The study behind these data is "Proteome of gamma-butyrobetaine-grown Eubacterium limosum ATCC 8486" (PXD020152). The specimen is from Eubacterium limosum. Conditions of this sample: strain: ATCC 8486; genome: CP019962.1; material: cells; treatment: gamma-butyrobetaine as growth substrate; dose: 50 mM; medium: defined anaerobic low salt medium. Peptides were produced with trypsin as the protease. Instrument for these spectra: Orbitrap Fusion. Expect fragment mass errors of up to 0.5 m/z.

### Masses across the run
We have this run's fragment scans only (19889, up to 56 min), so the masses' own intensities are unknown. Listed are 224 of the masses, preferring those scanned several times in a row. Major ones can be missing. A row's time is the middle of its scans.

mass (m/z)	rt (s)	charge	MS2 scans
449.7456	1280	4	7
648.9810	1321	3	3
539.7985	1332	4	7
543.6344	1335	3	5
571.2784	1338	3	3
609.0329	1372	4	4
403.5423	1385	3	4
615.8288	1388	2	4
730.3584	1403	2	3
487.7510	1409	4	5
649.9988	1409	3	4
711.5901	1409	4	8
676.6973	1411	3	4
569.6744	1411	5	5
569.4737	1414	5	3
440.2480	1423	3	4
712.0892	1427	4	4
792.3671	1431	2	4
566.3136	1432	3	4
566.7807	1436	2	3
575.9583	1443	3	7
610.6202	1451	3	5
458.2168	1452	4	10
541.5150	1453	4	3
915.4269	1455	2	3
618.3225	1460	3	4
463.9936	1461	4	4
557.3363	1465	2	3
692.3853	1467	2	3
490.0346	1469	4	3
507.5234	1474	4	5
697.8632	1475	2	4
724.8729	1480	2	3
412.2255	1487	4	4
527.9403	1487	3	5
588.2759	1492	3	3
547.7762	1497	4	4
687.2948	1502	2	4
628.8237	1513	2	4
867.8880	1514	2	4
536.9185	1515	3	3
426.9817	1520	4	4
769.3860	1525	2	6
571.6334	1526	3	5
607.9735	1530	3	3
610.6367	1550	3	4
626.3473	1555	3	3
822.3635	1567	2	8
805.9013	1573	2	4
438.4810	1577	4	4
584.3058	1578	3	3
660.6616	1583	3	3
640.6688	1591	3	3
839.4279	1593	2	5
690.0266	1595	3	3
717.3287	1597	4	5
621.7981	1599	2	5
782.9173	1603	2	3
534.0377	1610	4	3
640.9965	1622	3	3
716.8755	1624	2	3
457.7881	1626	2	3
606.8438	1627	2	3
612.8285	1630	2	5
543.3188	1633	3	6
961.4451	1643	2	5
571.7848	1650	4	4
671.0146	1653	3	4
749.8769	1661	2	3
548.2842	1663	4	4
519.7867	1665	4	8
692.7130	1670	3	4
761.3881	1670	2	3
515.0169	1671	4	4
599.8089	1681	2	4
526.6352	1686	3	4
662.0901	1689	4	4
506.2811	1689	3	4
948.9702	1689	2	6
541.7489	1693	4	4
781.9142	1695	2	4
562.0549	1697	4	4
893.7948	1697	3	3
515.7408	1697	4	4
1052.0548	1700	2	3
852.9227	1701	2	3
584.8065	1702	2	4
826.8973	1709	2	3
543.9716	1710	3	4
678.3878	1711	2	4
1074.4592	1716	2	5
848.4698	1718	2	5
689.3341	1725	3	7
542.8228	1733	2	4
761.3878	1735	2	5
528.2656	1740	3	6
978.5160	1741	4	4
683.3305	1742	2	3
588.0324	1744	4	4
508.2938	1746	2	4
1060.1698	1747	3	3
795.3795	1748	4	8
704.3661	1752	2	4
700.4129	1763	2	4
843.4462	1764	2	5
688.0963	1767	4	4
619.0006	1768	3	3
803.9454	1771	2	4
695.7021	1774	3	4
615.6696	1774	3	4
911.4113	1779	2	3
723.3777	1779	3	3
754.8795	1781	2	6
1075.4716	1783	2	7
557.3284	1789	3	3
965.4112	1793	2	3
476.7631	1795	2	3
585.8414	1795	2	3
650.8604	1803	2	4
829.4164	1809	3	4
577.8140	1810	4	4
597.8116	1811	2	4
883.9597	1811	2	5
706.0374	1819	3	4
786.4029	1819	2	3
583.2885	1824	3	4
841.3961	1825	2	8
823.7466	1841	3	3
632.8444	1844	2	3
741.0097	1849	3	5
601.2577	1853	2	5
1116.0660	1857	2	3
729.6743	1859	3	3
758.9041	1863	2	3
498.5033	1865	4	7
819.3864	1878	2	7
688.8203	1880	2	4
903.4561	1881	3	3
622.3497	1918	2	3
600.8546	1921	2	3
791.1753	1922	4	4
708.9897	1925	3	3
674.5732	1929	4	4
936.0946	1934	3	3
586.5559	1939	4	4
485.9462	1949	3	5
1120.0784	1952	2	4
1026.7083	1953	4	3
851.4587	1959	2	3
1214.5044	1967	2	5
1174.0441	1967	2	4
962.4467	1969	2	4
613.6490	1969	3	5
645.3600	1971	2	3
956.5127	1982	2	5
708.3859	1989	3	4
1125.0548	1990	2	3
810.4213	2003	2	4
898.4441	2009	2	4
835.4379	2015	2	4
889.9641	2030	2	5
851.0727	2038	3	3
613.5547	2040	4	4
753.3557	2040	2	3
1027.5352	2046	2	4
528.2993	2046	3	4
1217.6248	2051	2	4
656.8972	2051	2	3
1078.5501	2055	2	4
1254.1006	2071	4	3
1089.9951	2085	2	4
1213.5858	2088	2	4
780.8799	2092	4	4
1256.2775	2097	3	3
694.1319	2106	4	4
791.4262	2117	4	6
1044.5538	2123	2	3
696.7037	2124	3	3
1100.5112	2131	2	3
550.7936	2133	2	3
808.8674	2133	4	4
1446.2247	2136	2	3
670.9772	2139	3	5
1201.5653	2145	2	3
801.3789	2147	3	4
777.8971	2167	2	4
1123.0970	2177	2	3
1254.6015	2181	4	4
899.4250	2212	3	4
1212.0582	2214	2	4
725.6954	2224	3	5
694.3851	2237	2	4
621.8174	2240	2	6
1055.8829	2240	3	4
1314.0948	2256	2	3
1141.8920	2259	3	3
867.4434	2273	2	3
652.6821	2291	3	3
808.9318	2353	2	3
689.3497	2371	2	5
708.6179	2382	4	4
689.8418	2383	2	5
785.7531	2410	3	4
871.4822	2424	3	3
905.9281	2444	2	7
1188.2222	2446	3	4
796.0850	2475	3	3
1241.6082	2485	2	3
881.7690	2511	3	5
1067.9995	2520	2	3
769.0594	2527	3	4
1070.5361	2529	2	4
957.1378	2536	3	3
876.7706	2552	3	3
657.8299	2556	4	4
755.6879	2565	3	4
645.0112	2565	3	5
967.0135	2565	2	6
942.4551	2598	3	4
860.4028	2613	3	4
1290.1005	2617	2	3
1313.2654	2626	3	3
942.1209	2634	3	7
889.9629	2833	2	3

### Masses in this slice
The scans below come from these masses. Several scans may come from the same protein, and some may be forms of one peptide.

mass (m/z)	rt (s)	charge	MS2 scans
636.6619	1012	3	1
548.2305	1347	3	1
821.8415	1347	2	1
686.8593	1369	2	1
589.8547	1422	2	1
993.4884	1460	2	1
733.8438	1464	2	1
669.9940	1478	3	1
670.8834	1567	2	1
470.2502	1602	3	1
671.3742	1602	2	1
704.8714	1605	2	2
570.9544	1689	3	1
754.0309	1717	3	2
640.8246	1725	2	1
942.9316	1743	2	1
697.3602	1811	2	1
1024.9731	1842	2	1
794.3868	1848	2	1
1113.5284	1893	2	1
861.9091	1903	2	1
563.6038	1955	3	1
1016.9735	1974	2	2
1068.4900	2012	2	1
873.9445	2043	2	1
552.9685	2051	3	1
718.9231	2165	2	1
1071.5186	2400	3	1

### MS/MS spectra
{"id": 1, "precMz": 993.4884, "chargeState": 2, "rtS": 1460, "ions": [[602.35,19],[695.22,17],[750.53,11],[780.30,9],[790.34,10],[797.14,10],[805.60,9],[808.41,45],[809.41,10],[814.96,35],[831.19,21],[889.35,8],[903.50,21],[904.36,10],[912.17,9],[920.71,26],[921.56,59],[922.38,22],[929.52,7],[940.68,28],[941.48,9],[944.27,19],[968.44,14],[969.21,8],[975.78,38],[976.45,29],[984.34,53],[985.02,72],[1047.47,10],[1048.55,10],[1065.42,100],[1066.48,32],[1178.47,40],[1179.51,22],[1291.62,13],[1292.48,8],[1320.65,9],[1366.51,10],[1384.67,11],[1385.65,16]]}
Marked peaks: y5+ at 602.35 | y8+ at 831.19 | y9+ at 968.44 | y10+ at 1065.42 | y11+ at 1178.47 | y12+ at 1291.62 | y14++ at 750.53 | y15++ at 814.96 | b6+ at 695.22 | b7+ at 808.41 | b8+ at 921.56 | b13+ at 1384.67 | y10-H2O+ at 1047.47 | b7-H2O+ at 790.34 | b8-H2O+ at 903.50 | b13-H2O+ at 1366.51 | a7+ at 780.30 | precursor-H2O++ at 984.34 | b7+ isotope at 809.41 | b8-H2O+ isotope at 904.36 | b8+ isotope at 922.38 | y10+ isotope at 1066.48 | y11+ isotope at 1179.51 | y12+ isotope at 1292.48
ID: ELDEAHILPHGGDQVNNK, 99%
Source protein: Glutamate decarboxylase (B2M23_12555, A0AAC9W3Q0)

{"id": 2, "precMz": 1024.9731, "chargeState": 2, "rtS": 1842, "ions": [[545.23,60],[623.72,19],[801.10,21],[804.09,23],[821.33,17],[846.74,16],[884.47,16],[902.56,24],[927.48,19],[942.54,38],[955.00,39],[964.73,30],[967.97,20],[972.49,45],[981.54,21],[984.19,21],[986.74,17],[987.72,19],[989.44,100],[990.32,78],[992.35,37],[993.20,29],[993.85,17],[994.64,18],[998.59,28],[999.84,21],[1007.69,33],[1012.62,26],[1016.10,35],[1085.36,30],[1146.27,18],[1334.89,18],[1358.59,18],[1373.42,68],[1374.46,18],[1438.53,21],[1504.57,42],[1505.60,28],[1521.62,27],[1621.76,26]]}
Marked peaks: y5+ at 545.23 | y7+ at 821.33 | y8+ at 984.19 | y9+ at 1085.36 | y11+ at 1373.42 | y13+ at 1621.76 | b12+ at 1504.57 | y15-H2O++ at 902.56 | b11-NH3+ at 1358.59 | precursor-H2O++ at 1016.10 | y11+ isotope at 1374.46 | b12+ isotope at 1505.60
ID: LNLSTFC(+57.02)QTYM(+15.99)EPEATK, 90%
Source protein: Glutamate decarboxylase (B2M23_12555, A0AAC9W3Q0)

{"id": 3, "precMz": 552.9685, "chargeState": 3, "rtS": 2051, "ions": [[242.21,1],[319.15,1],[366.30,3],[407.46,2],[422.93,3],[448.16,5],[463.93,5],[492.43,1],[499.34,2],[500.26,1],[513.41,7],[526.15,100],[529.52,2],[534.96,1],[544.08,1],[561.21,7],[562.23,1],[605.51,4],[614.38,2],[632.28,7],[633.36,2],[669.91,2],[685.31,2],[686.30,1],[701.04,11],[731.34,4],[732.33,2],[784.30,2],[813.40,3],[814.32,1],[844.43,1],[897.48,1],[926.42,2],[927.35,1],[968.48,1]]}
Marked peaks: y4+ at 448.16 | y5+ at 561.21 | y6+ at 632.28 | y7+ at 731.34 | y7++ at 366.30 | y8+ at 844.43 | y8++ at 422.93 | b7+ at 813.40 | b8+ at 926.42 | b9++ at 513.41 | b11++ at 605.51 | b12++ at 669.91 | y5+ isotope at 562.23 | y6+ isotope at 633.36 | y7+ isotope at 732.33 | b7+ isotope at 814.32 | b8+ isotope at 927.35
ID: LKPEDMVIVALEDGK, 99%
Source protein: L-ribulose-5-phosphate 4-epimerase (B2M23_10635, A0AAC9QUJ2)

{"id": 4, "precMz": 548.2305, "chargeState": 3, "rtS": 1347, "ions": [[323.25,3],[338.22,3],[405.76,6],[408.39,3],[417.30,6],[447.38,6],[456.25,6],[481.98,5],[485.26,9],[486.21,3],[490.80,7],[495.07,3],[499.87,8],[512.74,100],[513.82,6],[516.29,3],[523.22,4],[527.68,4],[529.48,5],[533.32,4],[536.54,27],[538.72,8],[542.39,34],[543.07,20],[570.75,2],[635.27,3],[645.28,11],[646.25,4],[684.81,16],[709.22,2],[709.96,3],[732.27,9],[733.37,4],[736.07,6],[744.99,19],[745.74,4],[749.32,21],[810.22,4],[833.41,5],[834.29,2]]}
Marked peaks: y2+ at 338.22 | y3+ at 485.26 | y4+ at 645.28 | y5+ at 732.27 | y6+ at 833.41 | y12++ at 744.99 | b5+ at 523.22 | b8+ at 810.22 | b8++ at 405.76 | b9++ at 456.25 | b10++ at 499.87 | precursor-H2O+++ at 542.39 | y3+ isotope at 486.21 | y4+ isotope at 646.25 | y5+ isotope at 733.37 | y6+ isotope at 834.29
ID: GPAC(+57.02)HTGETSC(+57.02)FYR, 99%
Source protein: Histidine biosynthesis bifunctional protein HisIE (hisI, A0AAC9QSN9)

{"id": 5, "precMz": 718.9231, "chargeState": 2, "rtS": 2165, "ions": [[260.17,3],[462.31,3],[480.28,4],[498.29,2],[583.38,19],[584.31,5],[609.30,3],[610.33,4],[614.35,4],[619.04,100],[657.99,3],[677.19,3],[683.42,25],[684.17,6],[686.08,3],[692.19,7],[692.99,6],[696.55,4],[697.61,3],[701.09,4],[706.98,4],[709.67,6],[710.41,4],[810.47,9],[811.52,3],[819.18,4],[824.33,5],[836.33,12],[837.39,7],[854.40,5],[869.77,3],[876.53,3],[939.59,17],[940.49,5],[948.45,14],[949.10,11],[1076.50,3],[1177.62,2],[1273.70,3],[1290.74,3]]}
Marked peaks: y2+ at 260.17 | y5+ at 583.38 | y6+ at 696.55 | y7+ at 810.47 | y8+ at 939.59 | y11++ at 619.04 | b5+ at 498.29 | b8+ at 854.40 | b11+ at 1177.62 | b5-H2O+ at 480.28 | b6-H2O+ at 609.30 | b8-H2O+ at 836.33 | b12-NH3+ at 1273.70 | y5+ isotope at 584.31 | y7+ isotope at 811.52 | y8+ isotope at 940.49
ID: EAPSLENIPLLLK, 99%
Source protein: UDP-glucose 6-dehydrogenase (B2M23_18690, A0AAC9W4R6)

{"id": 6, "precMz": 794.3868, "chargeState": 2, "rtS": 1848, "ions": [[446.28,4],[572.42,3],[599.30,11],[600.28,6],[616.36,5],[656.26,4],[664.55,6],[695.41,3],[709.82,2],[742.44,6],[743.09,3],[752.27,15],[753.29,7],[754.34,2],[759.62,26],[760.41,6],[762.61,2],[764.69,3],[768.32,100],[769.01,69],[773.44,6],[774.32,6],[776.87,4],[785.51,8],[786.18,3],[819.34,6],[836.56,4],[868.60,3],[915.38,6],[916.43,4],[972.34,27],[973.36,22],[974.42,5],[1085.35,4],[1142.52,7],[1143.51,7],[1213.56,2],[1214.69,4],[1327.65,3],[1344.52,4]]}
Marked peaks: y6+ at 695.41 | y7+ at 752.27 | y8+ at 915.38 | y9+ at 972.34 | y11+ at 1142.52 | y12+ at 1213.56 | b4+ at 446.28 | b6+ at 616.36 | b13+ at 1344.52 | b6-NH3+ at 599.30 | b7-NH3+ at 656.26 | b8-NH3+ at 819.34 | precursor-H2O++ at 785.51 | b6-NH3+ isotope at 600.28 | y7+ isotope at 753.29 | y8+ isotope at 916.43
ID: FLNAGIGYGGSC(+57.02)FPK, 99%
Source protein: UDP-glucose 6-dehydrogenase (B2M23_18690, A0AAC9W4R6)

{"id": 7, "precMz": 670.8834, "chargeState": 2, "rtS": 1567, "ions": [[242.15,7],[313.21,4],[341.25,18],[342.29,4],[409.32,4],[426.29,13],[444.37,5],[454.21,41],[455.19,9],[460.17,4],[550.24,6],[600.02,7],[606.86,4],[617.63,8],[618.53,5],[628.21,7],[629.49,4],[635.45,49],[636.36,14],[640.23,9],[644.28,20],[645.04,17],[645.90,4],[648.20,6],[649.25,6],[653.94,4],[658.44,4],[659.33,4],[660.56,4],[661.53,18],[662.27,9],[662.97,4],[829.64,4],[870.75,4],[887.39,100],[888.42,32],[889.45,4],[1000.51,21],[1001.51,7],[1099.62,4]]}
Marked peaks: y9+ at 887.39 | y10+ at 1000.51 | y11+ at 1099.62 | y11++ at 550.24 | y12++ at 606.86 | b3+ at 242.15 | b4+ at 341.25 | b5+ at 454.21 | y7-H2O+ at 658.44 | a4+ at 313.21 | a5+ at 426.29 | precursor-H2O++ at 661.53 | b5+ isotope at 455.19 | y9+ isotope at 888.42 | y10+ isotope at 1001.51
ID: GAIVLPNGTGNTVK, 90%
Source protein: Large ribosomal subunit protein uL1 (rplA, A0AAC9W2D1)

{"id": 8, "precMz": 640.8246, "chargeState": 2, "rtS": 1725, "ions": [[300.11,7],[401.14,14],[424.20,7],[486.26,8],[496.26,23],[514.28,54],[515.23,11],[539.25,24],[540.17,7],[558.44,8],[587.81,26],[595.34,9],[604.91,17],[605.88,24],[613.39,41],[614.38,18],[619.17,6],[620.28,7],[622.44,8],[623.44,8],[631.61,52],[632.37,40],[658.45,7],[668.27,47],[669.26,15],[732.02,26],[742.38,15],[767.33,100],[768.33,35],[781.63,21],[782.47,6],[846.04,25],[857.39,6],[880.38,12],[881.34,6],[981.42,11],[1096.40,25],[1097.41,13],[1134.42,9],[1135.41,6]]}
Marked peaks: y3+ at 424.20 | y4+ at 539.25 | y5+ at 668.27 | y6+ at 767.33 | y7+ at 880.38 | y8+ at 981.42 | y9+ at 1096.40 | b3+ at 300.11 | b4+ at 401.14 | b5+ at 514.28 | b6+ at 613.39 | b7+ at 742.38 | b8+ at 857.39 | b10+ at 1134.42 | b5-H2O+ at 496.26 | b6-H2O+ at 595.34 | a5+ at 486.26 | precursor-H2O++ at 631.61 | b5+ isotope at 515.23 | y4+ isotope at 540.17 | b6+ isotope at 614.38 | y5+ isotope at 669.26 | y6+ isotope at 768.33 | y7+ isotope at 881.34 | y9+ isotope at 1097.41 | b10+ isotope at 1135.41
ID: ALDTLVEDYNK, 99%
Source protein: Glutamate decarboxylase (B2M23_12555, A0AAC9W3Q0)

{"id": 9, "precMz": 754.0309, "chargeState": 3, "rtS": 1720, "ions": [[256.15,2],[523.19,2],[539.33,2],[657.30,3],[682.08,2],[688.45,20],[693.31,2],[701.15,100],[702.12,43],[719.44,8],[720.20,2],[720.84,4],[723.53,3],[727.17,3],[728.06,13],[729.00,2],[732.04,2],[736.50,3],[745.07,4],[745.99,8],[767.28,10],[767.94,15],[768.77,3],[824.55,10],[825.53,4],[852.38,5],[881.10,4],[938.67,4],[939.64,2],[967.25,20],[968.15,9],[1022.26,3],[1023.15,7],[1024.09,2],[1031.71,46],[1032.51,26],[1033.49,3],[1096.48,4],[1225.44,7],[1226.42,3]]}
Marked peaks: y5+ at 693.31 | y13++ at 767.28 | y15++ at 881.10 | y16++ at 938.67 | y17++ at 967.25 | y18++ at 1031.71 | y18+++ at 688.45 | b7+ at 727.17 | b11-NH3+ at 1096.48 | y14++ or b8+ at 824.55
ID: VVEGDLNPSSDTDTHLELYR, 90%
Source protein: L-ribulose-5-phosphate 4-epimerase (B2M23_10635, A0AAC9QUJ2)

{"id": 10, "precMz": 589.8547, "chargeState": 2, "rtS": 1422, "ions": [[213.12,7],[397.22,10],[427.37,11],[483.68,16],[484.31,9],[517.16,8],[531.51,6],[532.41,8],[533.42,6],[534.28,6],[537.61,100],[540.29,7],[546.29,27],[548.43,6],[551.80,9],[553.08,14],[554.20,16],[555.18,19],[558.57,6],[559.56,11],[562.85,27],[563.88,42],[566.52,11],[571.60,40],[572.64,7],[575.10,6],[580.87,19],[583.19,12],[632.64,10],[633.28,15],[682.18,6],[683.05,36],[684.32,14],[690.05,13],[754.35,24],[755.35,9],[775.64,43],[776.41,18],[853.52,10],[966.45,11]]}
Marked peaks: y5+ at 546.29 | y6+ at 683.05 | y7+ at 754.35 | y8+ at 853.52 | y8++ at 427.37 | y9+ at 966.45 | y9++ at 483.68 | y10++ at 540.29 | b2+ at 213.12 | b6+ at 633.28 | a4+ at 397.22 | precursor-H2O++ at 580.87 | y7+ isotope at 755.35
ID: VLLVAHGNSIR, 99%
Source protein: 2,3-bisphosphoglycerate-dependent phosphoglycerate mutase (gpmA, A0ABT5UQN3)

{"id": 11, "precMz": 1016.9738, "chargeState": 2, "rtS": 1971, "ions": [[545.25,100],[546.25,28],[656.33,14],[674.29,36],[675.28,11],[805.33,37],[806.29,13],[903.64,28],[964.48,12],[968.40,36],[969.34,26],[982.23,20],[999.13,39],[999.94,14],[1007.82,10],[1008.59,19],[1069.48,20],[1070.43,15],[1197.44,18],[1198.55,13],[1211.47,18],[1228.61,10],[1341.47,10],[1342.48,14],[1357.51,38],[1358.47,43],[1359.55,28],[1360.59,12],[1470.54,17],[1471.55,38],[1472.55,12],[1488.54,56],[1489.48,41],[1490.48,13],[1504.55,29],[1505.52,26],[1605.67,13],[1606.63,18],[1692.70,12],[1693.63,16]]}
Against scan 2, the neutral mass is about 16.00 Da lighter. The peaks in common include that scan's y5+. Shifted by that mass: scan 2's b12+ to 1488.54, y7+ to 805.33, y8+ to 968.40, y9+ to 1069.48, y11+ to 1357.51.
Marked peaks: y5+ at 545.25 | y6+ at 674.29 | y7+ at 805.33 | y8+ at 968.40 | y9+ at 1069.48 | y10+ at 1197.44 | y11+ at 1357.51 | y12+ at 1504.55 | y13+ at 1605.67 | y14+ at 1692.70 | y15++ at 903.64 | b8+ at 964.48 | b10+ at 1228.61 | b12+ at 1488.54 | y6-H2O+ at 656.33 | b10-NH3+ at 1211.47 | b11-H2O+ at 1341.47 | b11-NH3+ at 1342.48 | b12-H2O+ at 1470.54 | b12-NH3+ at 1471.55 | precursor-H2O++ at 1007.82 | y5+ isotope at 546.25 | y6+ isotope at 675.28 | y7+ isotope at 806.29 | y8+ isotope at 969.34 | y9+ isotope at 1070.43 | y10+ isotope at 1198.55 | b12-NH3+ isotope at 1472.55 | b12+ isotope at 1489.48 | y12+ isotope at 1505.52
ID: LNLSTFC(+57.02)QTYMEPEATK, 99%
Source protein: Glutamate decarboxylase (B2M23_12555, A0AAC9W3Q0)

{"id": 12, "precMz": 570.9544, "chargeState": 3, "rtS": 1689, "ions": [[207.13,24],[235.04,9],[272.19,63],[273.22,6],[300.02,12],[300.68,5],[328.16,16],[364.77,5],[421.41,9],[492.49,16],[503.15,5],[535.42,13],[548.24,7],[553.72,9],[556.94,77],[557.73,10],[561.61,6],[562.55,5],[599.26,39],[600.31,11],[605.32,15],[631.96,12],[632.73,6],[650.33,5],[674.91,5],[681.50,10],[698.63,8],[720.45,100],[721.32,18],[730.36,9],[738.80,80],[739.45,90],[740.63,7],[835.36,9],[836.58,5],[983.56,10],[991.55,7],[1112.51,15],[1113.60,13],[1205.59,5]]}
Marked peaks: y2+ at 272.19 | y5+ at 599.26 | y5++ at 300.02 | y6++ at 364.77 | y7++ at 421.41 | y10++ at 553.72 | y11++ at 631.96 | y12++ at 681.50 | y13++ at 738.80 | b2+ at 235.04 | b9+ at 983.56 | b9++ at 492.49 | b10+ at 1112.51 | b10++ at 556.94 | b13++ at 720.45 | y9-H2O+ at 991.55 | a2+ at 207.13 | b5+ or b11++ at 605.32 | y13-NH3++ or y13-H2O++ at 730.36 | y5+ isotope at 600.31 | b10+ isotope at 1113.60
ID: SFDVRPPALEPDDPR, 99%
Source protein: 2,3-bisphosphoglycerate-dependent phosphoglycerate mutase (gpmA, A0ABT5UQN3)

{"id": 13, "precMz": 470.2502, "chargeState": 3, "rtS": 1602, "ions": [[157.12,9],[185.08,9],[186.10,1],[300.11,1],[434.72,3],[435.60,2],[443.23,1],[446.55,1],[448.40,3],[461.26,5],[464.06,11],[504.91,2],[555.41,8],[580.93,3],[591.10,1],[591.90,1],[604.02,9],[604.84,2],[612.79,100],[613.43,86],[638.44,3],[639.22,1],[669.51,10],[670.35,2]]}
Marked peaks: y7++ at 448.40 | y9++ at 555.41 | y10++ at 612.79 | y11++ at 669.51 | b2+ at 185.08 | y10-H2O++ at 604.02 | a2+ at 157.12
ID: ALDTLVEDYNKK, 99%
Source protein: Glutamate decarboxylase (B2M23_12555, A0AAC9W3Q0)

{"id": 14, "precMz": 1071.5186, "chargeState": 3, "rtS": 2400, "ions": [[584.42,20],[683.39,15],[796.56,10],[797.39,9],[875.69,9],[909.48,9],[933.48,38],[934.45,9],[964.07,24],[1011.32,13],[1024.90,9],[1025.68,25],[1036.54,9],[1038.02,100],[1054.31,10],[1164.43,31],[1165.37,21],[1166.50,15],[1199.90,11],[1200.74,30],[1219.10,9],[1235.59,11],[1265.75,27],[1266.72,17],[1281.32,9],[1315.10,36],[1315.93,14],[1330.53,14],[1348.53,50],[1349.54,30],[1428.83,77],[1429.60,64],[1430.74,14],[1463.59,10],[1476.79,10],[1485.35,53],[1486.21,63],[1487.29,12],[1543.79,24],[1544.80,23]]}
Marked peaks: y5+ at 584.42 | y6+ at 683.39 | y7+ at 796.56 | y8+ at 909.48 | y15++ at 875.69 | y18++ at 1024.90 | b11+ at 1164.43 | b12+ at 1235.59 | b13+ at 1348.53 | b14+ at 1463.59 | b23++ at 1265.75 | b24++ at 1315.10 | b26++ at 1428.83 | b27++ at 1485.35 | b13-H2O+ at 1330.53 | b22-H2O++ at 1199.90 | b11+ isotope at 1165.37 | b13+ isotope at 1349.54
ID: GETSGNYQEVVAIDYDC(+57.02)DADTLLVQVLPK, 90%
Source protein: Histidine biosynthesis bifunctional protein HisIE (hisI, A0AAC9QSN9)

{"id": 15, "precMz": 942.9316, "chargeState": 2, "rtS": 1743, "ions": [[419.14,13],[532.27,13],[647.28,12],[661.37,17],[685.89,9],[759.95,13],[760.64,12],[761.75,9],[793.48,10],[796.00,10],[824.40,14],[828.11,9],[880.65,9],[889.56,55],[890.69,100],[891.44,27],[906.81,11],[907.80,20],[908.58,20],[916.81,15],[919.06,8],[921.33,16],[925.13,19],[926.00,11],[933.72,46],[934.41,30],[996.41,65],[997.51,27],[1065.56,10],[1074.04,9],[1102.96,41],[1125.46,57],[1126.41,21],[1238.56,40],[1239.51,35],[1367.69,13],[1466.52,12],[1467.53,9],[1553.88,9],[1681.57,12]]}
Marked peaks: y5+ at 532.27 | y6+ at 661.37 | y7+ at 824.40 | y9+ at 996.41 | y10+ at 1125.46 | y11+ at 1238.56 | y12+ at 1367.69 | y14+ at 1553.88 | y15++ at 828.11 | b6+ at 647.28 | b8+ at 889.56 | b13+ at 1466.52 | b15+ at 1681.57 | y8-H2O+ at 921.33 | y4+ or a4+ at 419.14 | precursor-H2O++ at 933.72 | y9+ isotope at 997.51 | y10+ isotope at 1126.41 | y11+ isotope at 1239.51 | b13+ isotope at 1467.53
ID: VMTDAEIEGDYELNTGK, 99%
Source protein: L-ribulose-5-phosphate 4-epimerase (B2M23_10635, A0AAC9QUJ2)

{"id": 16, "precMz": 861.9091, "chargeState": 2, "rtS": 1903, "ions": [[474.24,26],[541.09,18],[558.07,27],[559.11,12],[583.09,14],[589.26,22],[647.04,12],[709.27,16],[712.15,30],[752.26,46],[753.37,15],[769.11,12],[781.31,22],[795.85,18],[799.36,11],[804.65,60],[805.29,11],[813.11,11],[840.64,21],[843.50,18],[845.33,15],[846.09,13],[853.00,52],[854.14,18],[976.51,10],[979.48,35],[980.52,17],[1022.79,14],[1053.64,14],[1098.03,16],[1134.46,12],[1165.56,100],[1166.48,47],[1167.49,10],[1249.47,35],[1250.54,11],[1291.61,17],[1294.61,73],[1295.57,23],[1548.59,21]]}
Marked peaks: y4+ at 474.24 | y5+ at 589.26 | y6+ at 752.26 | y8+ at 979.48 | y9+ at 1165.56 | y10+ at 1294.61 | y11++ at 712.15 | y12++ at 769.11 | y13++ at 804.65 | b9+ at 1134.46 | b10+ at 1249.47 | b13+ at 1548.59 | b5-NH3+ at 541.09 | precursor-H2O++ at 853.00 | y6+ isotope at 753.37 | y8+ isotope at 980.52 | y9+ isotope at 1166.48 | b10+ isotope at 1250.54 | y10+ isotope at 1295.57
ID: DANKEWNLYDLADR, 99%
Source protein: Glutamate decarboxylase (B2M23_12555, A0AAC9W3Q0)

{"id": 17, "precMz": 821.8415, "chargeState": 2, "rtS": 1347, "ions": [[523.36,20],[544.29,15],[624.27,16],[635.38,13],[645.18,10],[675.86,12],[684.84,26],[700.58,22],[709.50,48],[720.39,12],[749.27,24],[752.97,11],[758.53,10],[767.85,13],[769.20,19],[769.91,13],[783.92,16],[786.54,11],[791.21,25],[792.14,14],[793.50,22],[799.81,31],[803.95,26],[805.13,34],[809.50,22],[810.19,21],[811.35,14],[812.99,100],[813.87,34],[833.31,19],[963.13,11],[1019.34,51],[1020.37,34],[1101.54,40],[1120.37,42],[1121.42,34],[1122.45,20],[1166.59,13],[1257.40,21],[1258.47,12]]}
Same neutral mass as scan 4, at another charge and at about the same time. Shared peaks include that scan's b8+, y4+ and y6+.
Marked peaks: y4+ at 645.18 | y6+ at 833.31 | y8+ at 1019.34 | y9+ at 1120.37 | y10+ at 1257.40 | y11++ at 709.50 | y13++ at 793.50 | b6+ at 624.27 | b8+ at 810.19 | precursor-H2O++ at 812.99 | b8+ isotope at 811.35 | y8+ isotope at 1020.37 | y9+ isotope at 1121.42 | y10+ isotope at 1258.47
ID: GPAC(+57.02)HTGETSC(+57.02)FYR, 99%
Source protein: Histidine biosynthesis bifunctional protein HisIE (hisI, A0AAC9QSN9)

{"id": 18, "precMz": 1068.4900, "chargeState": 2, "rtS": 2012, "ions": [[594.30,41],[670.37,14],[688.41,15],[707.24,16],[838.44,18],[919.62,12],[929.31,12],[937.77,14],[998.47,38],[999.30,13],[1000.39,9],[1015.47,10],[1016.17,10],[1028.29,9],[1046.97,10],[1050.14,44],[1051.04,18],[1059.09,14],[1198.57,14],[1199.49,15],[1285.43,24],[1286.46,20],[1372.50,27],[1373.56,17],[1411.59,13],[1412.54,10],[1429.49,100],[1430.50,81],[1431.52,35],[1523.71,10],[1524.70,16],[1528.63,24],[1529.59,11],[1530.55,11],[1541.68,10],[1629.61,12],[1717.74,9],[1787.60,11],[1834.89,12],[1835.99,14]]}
Marked peaks: y6+ at 594.30 | y7+ at 707.24 | y8+ at 838.44 | y9+ at 998.47 | y11+ at 1198.57 | y12+ at 1285.43 | y13+ at 1372.50 | y14+ at 1429.49 | y15+ at 1528.63 | y16+ at 1629.61 | b15+ at 1541.68 | b7-H2O+ at 688.41 | b15-H2O+ at 1523.71 | precursor-H2O++ at 1059.09 | y9+ isotope at 999.30 | y12+ isotope at 1286.46 | y13+ isotope at 1373.56 | y14+ isotope at 1430.50 | y15+ isotope at 1529.59
ID: FLGTSTVGSSEAC(+57.02)MLGGMAMK via the M+1 peak, 99%
Source protein: Glutamate decarboxylase (B2M23_12555, A0AAC9W3Q0)

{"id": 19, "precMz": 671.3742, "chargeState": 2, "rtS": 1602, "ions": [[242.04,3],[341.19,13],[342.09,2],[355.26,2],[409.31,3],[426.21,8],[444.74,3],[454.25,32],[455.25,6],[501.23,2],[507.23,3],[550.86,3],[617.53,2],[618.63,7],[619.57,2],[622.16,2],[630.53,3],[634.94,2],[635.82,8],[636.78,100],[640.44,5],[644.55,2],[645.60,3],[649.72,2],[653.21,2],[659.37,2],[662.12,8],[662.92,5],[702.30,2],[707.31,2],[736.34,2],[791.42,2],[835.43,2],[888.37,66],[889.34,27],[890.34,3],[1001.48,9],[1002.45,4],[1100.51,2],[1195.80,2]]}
Against scan 7, this peptide measures about 0.98 Da heavier. Recurring here: that scan's b3+, b4+ and b5+.
Marked peaks: y9+ at 888.37 | y9++ at 444.74 | y10+ at 1001.48 | y11+ at 1100.51 | y11++ at 550.86 | b3+ at 242.04 | b4+ at 341.19 | b5+ at 454.25 | a5+ at 426.21 | b5+ isotope at 455.25 | y9+ isotope at 889.34 | y10+ isotope at 1002.45
ID: GAIVLPN(+0.98)GTGNTVK, 80%
Source protein: Large ribosomal subunit protein uL1 (rplA, A0AAC9W2D1), if the peptide is right

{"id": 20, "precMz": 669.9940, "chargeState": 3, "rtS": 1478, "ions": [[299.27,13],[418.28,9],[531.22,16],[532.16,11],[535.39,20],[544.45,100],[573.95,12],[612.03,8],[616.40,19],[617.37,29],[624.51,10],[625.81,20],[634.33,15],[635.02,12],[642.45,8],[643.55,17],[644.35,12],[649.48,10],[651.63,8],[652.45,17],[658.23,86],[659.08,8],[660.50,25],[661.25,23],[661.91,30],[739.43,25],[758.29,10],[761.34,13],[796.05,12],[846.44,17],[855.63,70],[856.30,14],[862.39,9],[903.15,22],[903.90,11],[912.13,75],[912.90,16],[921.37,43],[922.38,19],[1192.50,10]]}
Marked peaks: y3+ at 418.28 | y4+ at 531.22 | y6+ at 761.34 | y7+ at 862.39 | y9++ at 544.45 | y10++ at 625.81 | y14++ at 855.63 | y15++ at 912.13 | b3+ at 299.27 | b7+ at 758.29 | b8+ at 921.37 | b10++ at 573.95 | b11++ at 624.51 | b13++ at 739.43 | b14++ at 796.05 | y9-H2O++ at 535.39 | y14-H2O++ at 846.44 | b8+ isotope at 922.38
ID: NAIDKSEYPQTTELENR, 99%
Source protein: Glutamate decarboxylase (B2M23_12555, A0AAC9W3Q0)

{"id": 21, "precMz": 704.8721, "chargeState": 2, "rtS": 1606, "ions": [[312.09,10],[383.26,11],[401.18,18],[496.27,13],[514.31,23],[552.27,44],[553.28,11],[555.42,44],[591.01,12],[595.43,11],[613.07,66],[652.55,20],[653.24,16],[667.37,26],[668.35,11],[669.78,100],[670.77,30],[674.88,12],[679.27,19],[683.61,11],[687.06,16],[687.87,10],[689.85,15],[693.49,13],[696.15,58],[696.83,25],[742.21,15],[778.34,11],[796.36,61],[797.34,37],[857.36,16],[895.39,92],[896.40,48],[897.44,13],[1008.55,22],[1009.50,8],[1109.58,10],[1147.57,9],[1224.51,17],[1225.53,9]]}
The same neutral mass as scan 13, at another charge and at about the same time. The peaks in common include scan 13's y9++, y10++ and y11++.
Marked peaks: y4+ at 552.27 | y5+ at 667.37 | y6+ at 796.36 | y7+ at 895.39 | y8+ at 1008.55 | y9+ at 1109.58 | y9++ at 555.42 | y10+ at 1224.51 | y10++ at 613.07 | y11++ at 669.78 | b4+ at 401.18 | b5+ at 514.31 | b7+ at 742.21 | b8+ at 857.36 | y6-H2O+ at 778.34 | b4-H2O+ at 383.26 | b5-H2O+ at 496.27 | precursor-H2O++ at 696.15 | y4+ isotope at 553.28 | y5+ isotope at 668.35 | y6+ isotope at 797.34 | y7+ isotope at 896.40 | y8+ isotope at 1009.50 | y10+ isotope at 1225.53
ID: ALDTLVEDYNKK, 99%
Source protein: Glutamate decarboxylase (B2M23_12555, A0AAC9W3Q0)

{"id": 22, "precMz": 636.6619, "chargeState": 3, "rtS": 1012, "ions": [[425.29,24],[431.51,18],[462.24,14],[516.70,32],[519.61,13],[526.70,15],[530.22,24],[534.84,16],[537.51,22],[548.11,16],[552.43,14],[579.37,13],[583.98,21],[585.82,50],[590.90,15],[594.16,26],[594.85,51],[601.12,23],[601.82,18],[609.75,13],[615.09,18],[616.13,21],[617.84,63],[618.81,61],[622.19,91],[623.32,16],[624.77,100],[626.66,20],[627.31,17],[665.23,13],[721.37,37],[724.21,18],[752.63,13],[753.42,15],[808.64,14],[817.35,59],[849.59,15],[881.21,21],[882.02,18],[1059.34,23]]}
Marked peaks: y3+ at 462.24 | y4+ at 622.19 | y5+ at 721.37 | b5+ at 552.43 | b6+ at 665.23 | b10+ at 1059.34 | b10++ at 530.22 | b11++ at 594.16 | b13++ at 724.21 | b14++ at 817.35 | y6++ or a4+ at 425.29 | y4+ isotope at 623.32
ID: KPNLVISSGYQVC(+57.02)WEK, 99%
Source protein: Glutamate decarboxylase (B2M23_12555, A0AAC9W3Q0)

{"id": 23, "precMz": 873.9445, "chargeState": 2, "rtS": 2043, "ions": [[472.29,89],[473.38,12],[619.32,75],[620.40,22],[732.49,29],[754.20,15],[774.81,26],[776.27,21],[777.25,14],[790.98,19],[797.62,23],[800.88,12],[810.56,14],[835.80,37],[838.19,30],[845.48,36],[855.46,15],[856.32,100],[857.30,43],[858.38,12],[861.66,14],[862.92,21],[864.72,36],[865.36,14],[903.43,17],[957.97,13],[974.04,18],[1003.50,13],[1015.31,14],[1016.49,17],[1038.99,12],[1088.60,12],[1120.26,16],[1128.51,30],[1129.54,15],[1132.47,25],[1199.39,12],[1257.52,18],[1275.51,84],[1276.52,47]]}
Marked peaks: y4+ at 472.29 | y5+ at 619.32 | y6+ at 732.49 | y7+ at 845.48 | y9+ at 1003.50 | y10+ at 1132.47 | b9+ at 1015.31 | b10+ at 1128.51 | b11+ at 1275.51 | b11-H2O+ at 1257.52 | precursor-H2O++ at 864.72 | y4+ isotope at 473.38 | y5+ isotope at 620.40 | b10+ isotope at 1129.54 | b11+ isotope at 1276.52
ID: NEEELETGILFPVEK, 90%
Source protein: AraC family transcriptional regulator (B2M23_09335, A0AAC9QTS6)

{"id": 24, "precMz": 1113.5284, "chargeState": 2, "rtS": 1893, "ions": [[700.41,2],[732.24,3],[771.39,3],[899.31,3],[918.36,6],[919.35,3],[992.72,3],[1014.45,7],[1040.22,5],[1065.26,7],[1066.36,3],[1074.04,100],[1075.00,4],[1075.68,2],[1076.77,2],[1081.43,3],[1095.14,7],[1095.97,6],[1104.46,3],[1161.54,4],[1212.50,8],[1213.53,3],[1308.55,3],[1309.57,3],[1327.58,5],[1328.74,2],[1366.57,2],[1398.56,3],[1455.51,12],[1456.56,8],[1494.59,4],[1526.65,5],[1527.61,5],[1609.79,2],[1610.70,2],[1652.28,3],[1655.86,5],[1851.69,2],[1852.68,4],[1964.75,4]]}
Marked peaks: y6+ at 732.24 | y8+ at 918.36 | y9+ at 1065.26 | y10+ at 1212.50 | y11+ at 1327.58 | y12+ at 1398.56 | y13+ at 1455.51 | y14+ at 1526.65 | y15+ at 1655.86 | b6+ at 700.41 | b7+ at 771.39 | b9+ at 899.31 | b10+ at 1014.45 | b11+ at 1161.54 | b12+ at 1308.55 | b14+ at 1494.59 | b15+ at 1609.79 | b17+ at 1851.69 | b18+ at 1964.75 | precursor-H2O++ at 1104.46 | y8+ isotope at 919.35 | y9+ isotope at 1066.36 | y10+ isotope at 1213.53 | y11+ isotope at 1328.74 | y13+ isotope at 1456.56 | y14+ isotope at 1527.61 | b15+ isotope at 1610.70
ID: LKEAEEAGADFFGEDEIIDK, 99%
Source protein: Large ribosomal subunit protein uL1 (rplA, A0AAC9W2D1)

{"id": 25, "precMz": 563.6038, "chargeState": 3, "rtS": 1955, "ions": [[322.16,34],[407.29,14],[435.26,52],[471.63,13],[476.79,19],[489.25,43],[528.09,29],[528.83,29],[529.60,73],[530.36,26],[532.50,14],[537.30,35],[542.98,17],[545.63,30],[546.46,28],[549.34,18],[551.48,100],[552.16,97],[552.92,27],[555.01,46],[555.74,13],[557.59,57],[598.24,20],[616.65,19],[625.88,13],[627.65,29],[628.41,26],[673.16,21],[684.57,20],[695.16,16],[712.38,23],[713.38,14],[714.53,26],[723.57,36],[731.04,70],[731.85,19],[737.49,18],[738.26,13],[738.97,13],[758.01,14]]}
Marked peaks: y2+ at 322.16 | y3+ at 435.26 | y4+ at 598.24 | y5+ at 712.38 | y8++ at 532.50 | y12++ at 723.57 | b11++ at 627.65 | b12++ at 684.57 | b13++ at 758.01 | b10-H2O++ at 537.30 | precursor-H2O+++ at 557.59
ID: ENPVEGSYTNYLFR, 99%
Source protein: Histidine biosynthesis bifunctional protein HisIE (hisI, A0AAC9QSN9)

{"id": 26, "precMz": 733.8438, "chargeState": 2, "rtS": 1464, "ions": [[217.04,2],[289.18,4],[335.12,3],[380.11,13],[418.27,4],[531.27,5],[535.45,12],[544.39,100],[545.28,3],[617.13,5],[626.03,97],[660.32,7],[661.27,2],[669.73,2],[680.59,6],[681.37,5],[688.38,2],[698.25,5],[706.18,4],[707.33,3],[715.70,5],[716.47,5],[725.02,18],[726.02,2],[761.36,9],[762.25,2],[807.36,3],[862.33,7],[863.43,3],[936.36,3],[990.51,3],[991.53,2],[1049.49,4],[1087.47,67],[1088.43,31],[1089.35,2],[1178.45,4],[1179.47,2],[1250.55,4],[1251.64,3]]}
Relative to scan 20, the neutral mass is about 541.29 Da lighter. Shared peaks include that scan's y3+, y4+, y6+, y7+, y9++ and y10++. Moved by the same mass: that scan's b7+ to 217.04 (b2+ here), b8+ to 380.11 (b3+ here).
Marked peaks: y2+ at 289.18 | y3+ at 418.27 | y4+ at 531.27 | y5+ at 660.32 | y6+ at 761.36 | y7+ at 862.33 | y8+ at 990.51 | y9+ at 1087.47 | y9++ at 544.39 | y10+ at 1250.55 | y10++ at 626.03 | b2+ at 217.04 | b3+ at 380.11 | b6+ at 706.18 | b7+ at 807.36 | b8+ at 936.36 | b9+ at 1049.49 | b10+ at 1178.45 | y9-H2O++ at 535.45 | b6-H2O+ at 688.38 | precursor-H2O++ at 725.02 | y5+ isotope at 661.27 | y6+ isotope at 762.25 | y7+ isotope at 863.43 | y8+ isotope at 991.53 | y9+ isotope at 1088.43 | b10+ isotope at 1179.47 | y10+ isotope at 1251.64
ID: SEYPQTTELENR, 99%
Source protein: Glutamate decarboxylase (B2M23_12555, A0AAC9W3Q0)

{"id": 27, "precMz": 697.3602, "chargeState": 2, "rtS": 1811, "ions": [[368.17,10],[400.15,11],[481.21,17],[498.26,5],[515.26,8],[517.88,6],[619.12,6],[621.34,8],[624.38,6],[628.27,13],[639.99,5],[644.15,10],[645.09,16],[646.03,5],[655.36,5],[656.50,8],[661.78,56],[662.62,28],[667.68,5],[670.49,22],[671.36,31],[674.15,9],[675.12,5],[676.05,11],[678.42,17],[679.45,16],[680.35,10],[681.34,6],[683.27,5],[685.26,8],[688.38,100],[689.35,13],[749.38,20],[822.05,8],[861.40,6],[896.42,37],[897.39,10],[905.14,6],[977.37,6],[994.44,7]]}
Marked peaks: y4+ at 400.15 | y5+ at 515.26 | y6+ at 678.42 | y7+ at 749.38 | y8+ at 896.42 | b6+ at 645.09 | b9+ at 994.44 | b4-NH3+ at 368.17 | b5-NH3+ at 481.21 | b6-NH3+ at 628.27 | b8-H2O+ at 861.40 | b9-NH3+ at 977.37 | precursor-H2O++ at 688.38 | b6+ isotope at 646.03 | y8+ isotope at 897.39
ID: QGAQIFAYDPVGK, 90%
Source protein: UDP-glucose 6-dehydrogenase (B2M23_18690, A0AAC9W4R6)

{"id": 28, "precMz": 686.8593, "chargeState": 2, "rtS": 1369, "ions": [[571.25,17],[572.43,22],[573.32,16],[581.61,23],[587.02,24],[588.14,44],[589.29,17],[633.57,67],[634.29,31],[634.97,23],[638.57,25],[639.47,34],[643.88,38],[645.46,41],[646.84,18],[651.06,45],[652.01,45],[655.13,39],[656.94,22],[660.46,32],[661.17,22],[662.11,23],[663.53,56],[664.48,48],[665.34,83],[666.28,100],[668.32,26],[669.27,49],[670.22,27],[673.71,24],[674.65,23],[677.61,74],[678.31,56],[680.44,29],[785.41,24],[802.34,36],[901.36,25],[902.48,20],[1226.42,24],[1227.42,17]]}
Marked peaks: y5+ at 588.14 | y7+ at 802.34 | y8+ at 901.36 | y11++ at 587.02 | b6+ at 571.25 | b8+ at 785.41 | b12+ at 1226.42 | b7-H2O+ at 668.32 | precursor-H2O++ at 677.61 | y5+ isotope at 589.29 | b12+ isotope at 1227.42
ID: TVEAAVDVNQAQK, 90%
Source protein: UDP-glucose 6-dehydrogenase (B2M23_18690, A0AAC9W4R6)

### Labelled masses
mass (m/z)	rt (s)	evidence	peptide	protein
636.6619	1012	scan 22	KPNLVISSGYQVC(+57.02)WEK	Glutamate decarboxylase (A0AAC9W3Q0)
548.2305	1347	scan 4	GPAC(+57.02)HTGETSC(+57.02)FYR	hisI
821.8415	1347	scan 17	GPAC(+57.02)HTGETSC(+57.02)FYR	hisI
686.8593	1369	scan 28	TVEAAVDVNQAQK	UDP-glucose 6-dehydrogenase (A0AAC9W4R6)
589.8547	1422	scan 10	VLLVAHGNSIR	gpmA
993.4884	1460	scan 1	ELDEAHILPHGGDQVNNK	Glutamate decarboxylase (A0AAC9W3Q0)
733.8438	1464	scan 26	SEYPQTTELENR	Glutamate decarboxylase (A0AAC9W3Q0)
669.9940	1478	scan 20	NAIDKSEYPQTTELENR	Glutamate decarboxylase (A0AAC9W3Q0)
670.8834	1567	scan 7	GAIVLPNGTGNTVK	rplA
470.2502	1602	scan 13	ALDTLVEDYNKK	Glutamate decarboxylase (A0AAC9W3Q0)
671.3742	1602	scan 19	GAIVLPN(+0.98)GTGNTVK (uncertain)	rplA, if the peptide is right
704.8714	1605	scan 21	ALDTLVEDYNKK	Glutamate decarboxylase (A0AAC9W3Q0)
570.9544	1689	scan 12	SFDVRPPALEPDDPR	gpmA
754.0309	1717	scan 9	VVEGDLNPSSDTDTHLELYR	L-ribulose-5-phosphate 4-epimerase (A0AAC9QUJ2)
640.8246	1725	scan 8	ALDTLVEDYNK	Glutamate decarboxylase (A0AAC9W3Q0)
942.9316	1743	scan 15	VMTDAEIEGDYELNTGK	L-ribulose-5-phosphate 4-epimerase (A0AAC9QUJ2)
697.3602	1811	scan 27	QGAQIFAYDPVGK	UDP-glucose 6-dehydrogenase (A0AAC9W4R6)
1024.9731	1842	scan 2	LNLSTFC(+57.02)QTYM(+15.99)EPEATK	Glutamate decarboxylase (A0AAC9W3Q0)
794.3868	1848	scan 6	FLNAGIGYGGSC(+57.02)FPK	UDP-glucose 6-dehydrogenase (A0AAC9W4R6)
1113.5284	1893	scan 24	LKEAEEAGADFFGEDEIIDK	rplA
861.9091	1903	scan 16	DANKEWNLYDLADR	Glutamate decarboxylase (A0AAC9W3Q0)
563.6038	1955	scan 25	ENPVEGSYTNYLFR	hisI
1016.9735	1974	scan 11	LNLSTFC(+57.02)QTYMEPEATK	Glutamate decarboxylase (A0AAC9W3Q0)
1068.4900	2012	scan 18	FLGTSTVGSSEAC(+57.02)MLGGMAMK via the M+1 peak	Glutamate decarboxylase (A0AAC9W3Q0)
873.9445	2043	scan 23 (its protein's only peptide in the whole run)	NEEELETGILFPVEK	AraC family transcriptional regulator (A0AAC9QTS6) (rests on one peptide)
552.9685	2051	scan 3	LKPEDMVIVALEDGK	L-ribulose-5-phosphate 4-epimerase (A0AAC9QUJ2)
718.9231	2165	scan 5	EAPSLENIPLLLK	UDP-glucose 6-dehydrogenase (A0AAC9W4R6)
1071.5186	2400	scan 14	GETSGNYQEVVAIDYDC(+57.02)DADTLLVQVLPK	hisI

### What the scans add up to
- Scans 1, 2, 8, 11, 13, 16, 18, 20, 21, 22 and 26: 9 peptides of Glutamate decarboxylase (B2M23_12555, A0AAC9W3Q0). These scans cover residues 60-76, 85-101, 118-138, 156-171, 225-236, 386-399 and 448-465 of its 472 residues.
- Scans 3, 9 and 15: 3 peptides of L-ribulose-5-phosphate 4-epimerase (B2M23_10635, A0AAC9QUJ2). These scans cover residues 51-85 and 131-147 of its 232 residues.
- Scans 4, 14, 17 and 25: 3 peptides of Histidine biosynthesis bifunctional protein HisIE (hisI, A0AAC9QSN9). These scans cover residues 61-103 and 131-144 of its 207 residues.
- Scans 5, 6, 27 and 28: 4 peptides of UDP-glucose 6-dehydrogenase (B2M23_18690, A0AAC9W4R6). These scans cover residues 250-264, 282-294 and 329-354 of its 441 residues.
- Scans 7 and 24: 2 peptides of Large ribosomal subunit protein uL1 (rplA, A0AAC9W2D1). These scans cover residues 60-73 and 83-102 of its 229 residues. Scan 19 may belong here too.
- Scans 10 and 12: 2 peptides of 2,3-bisphosphoglycerate-dependent phosphoglycerate mutase (gpmA, A0ABT5UQN3). These scans cover residues 115-129 and 176-186 of its 247 residues.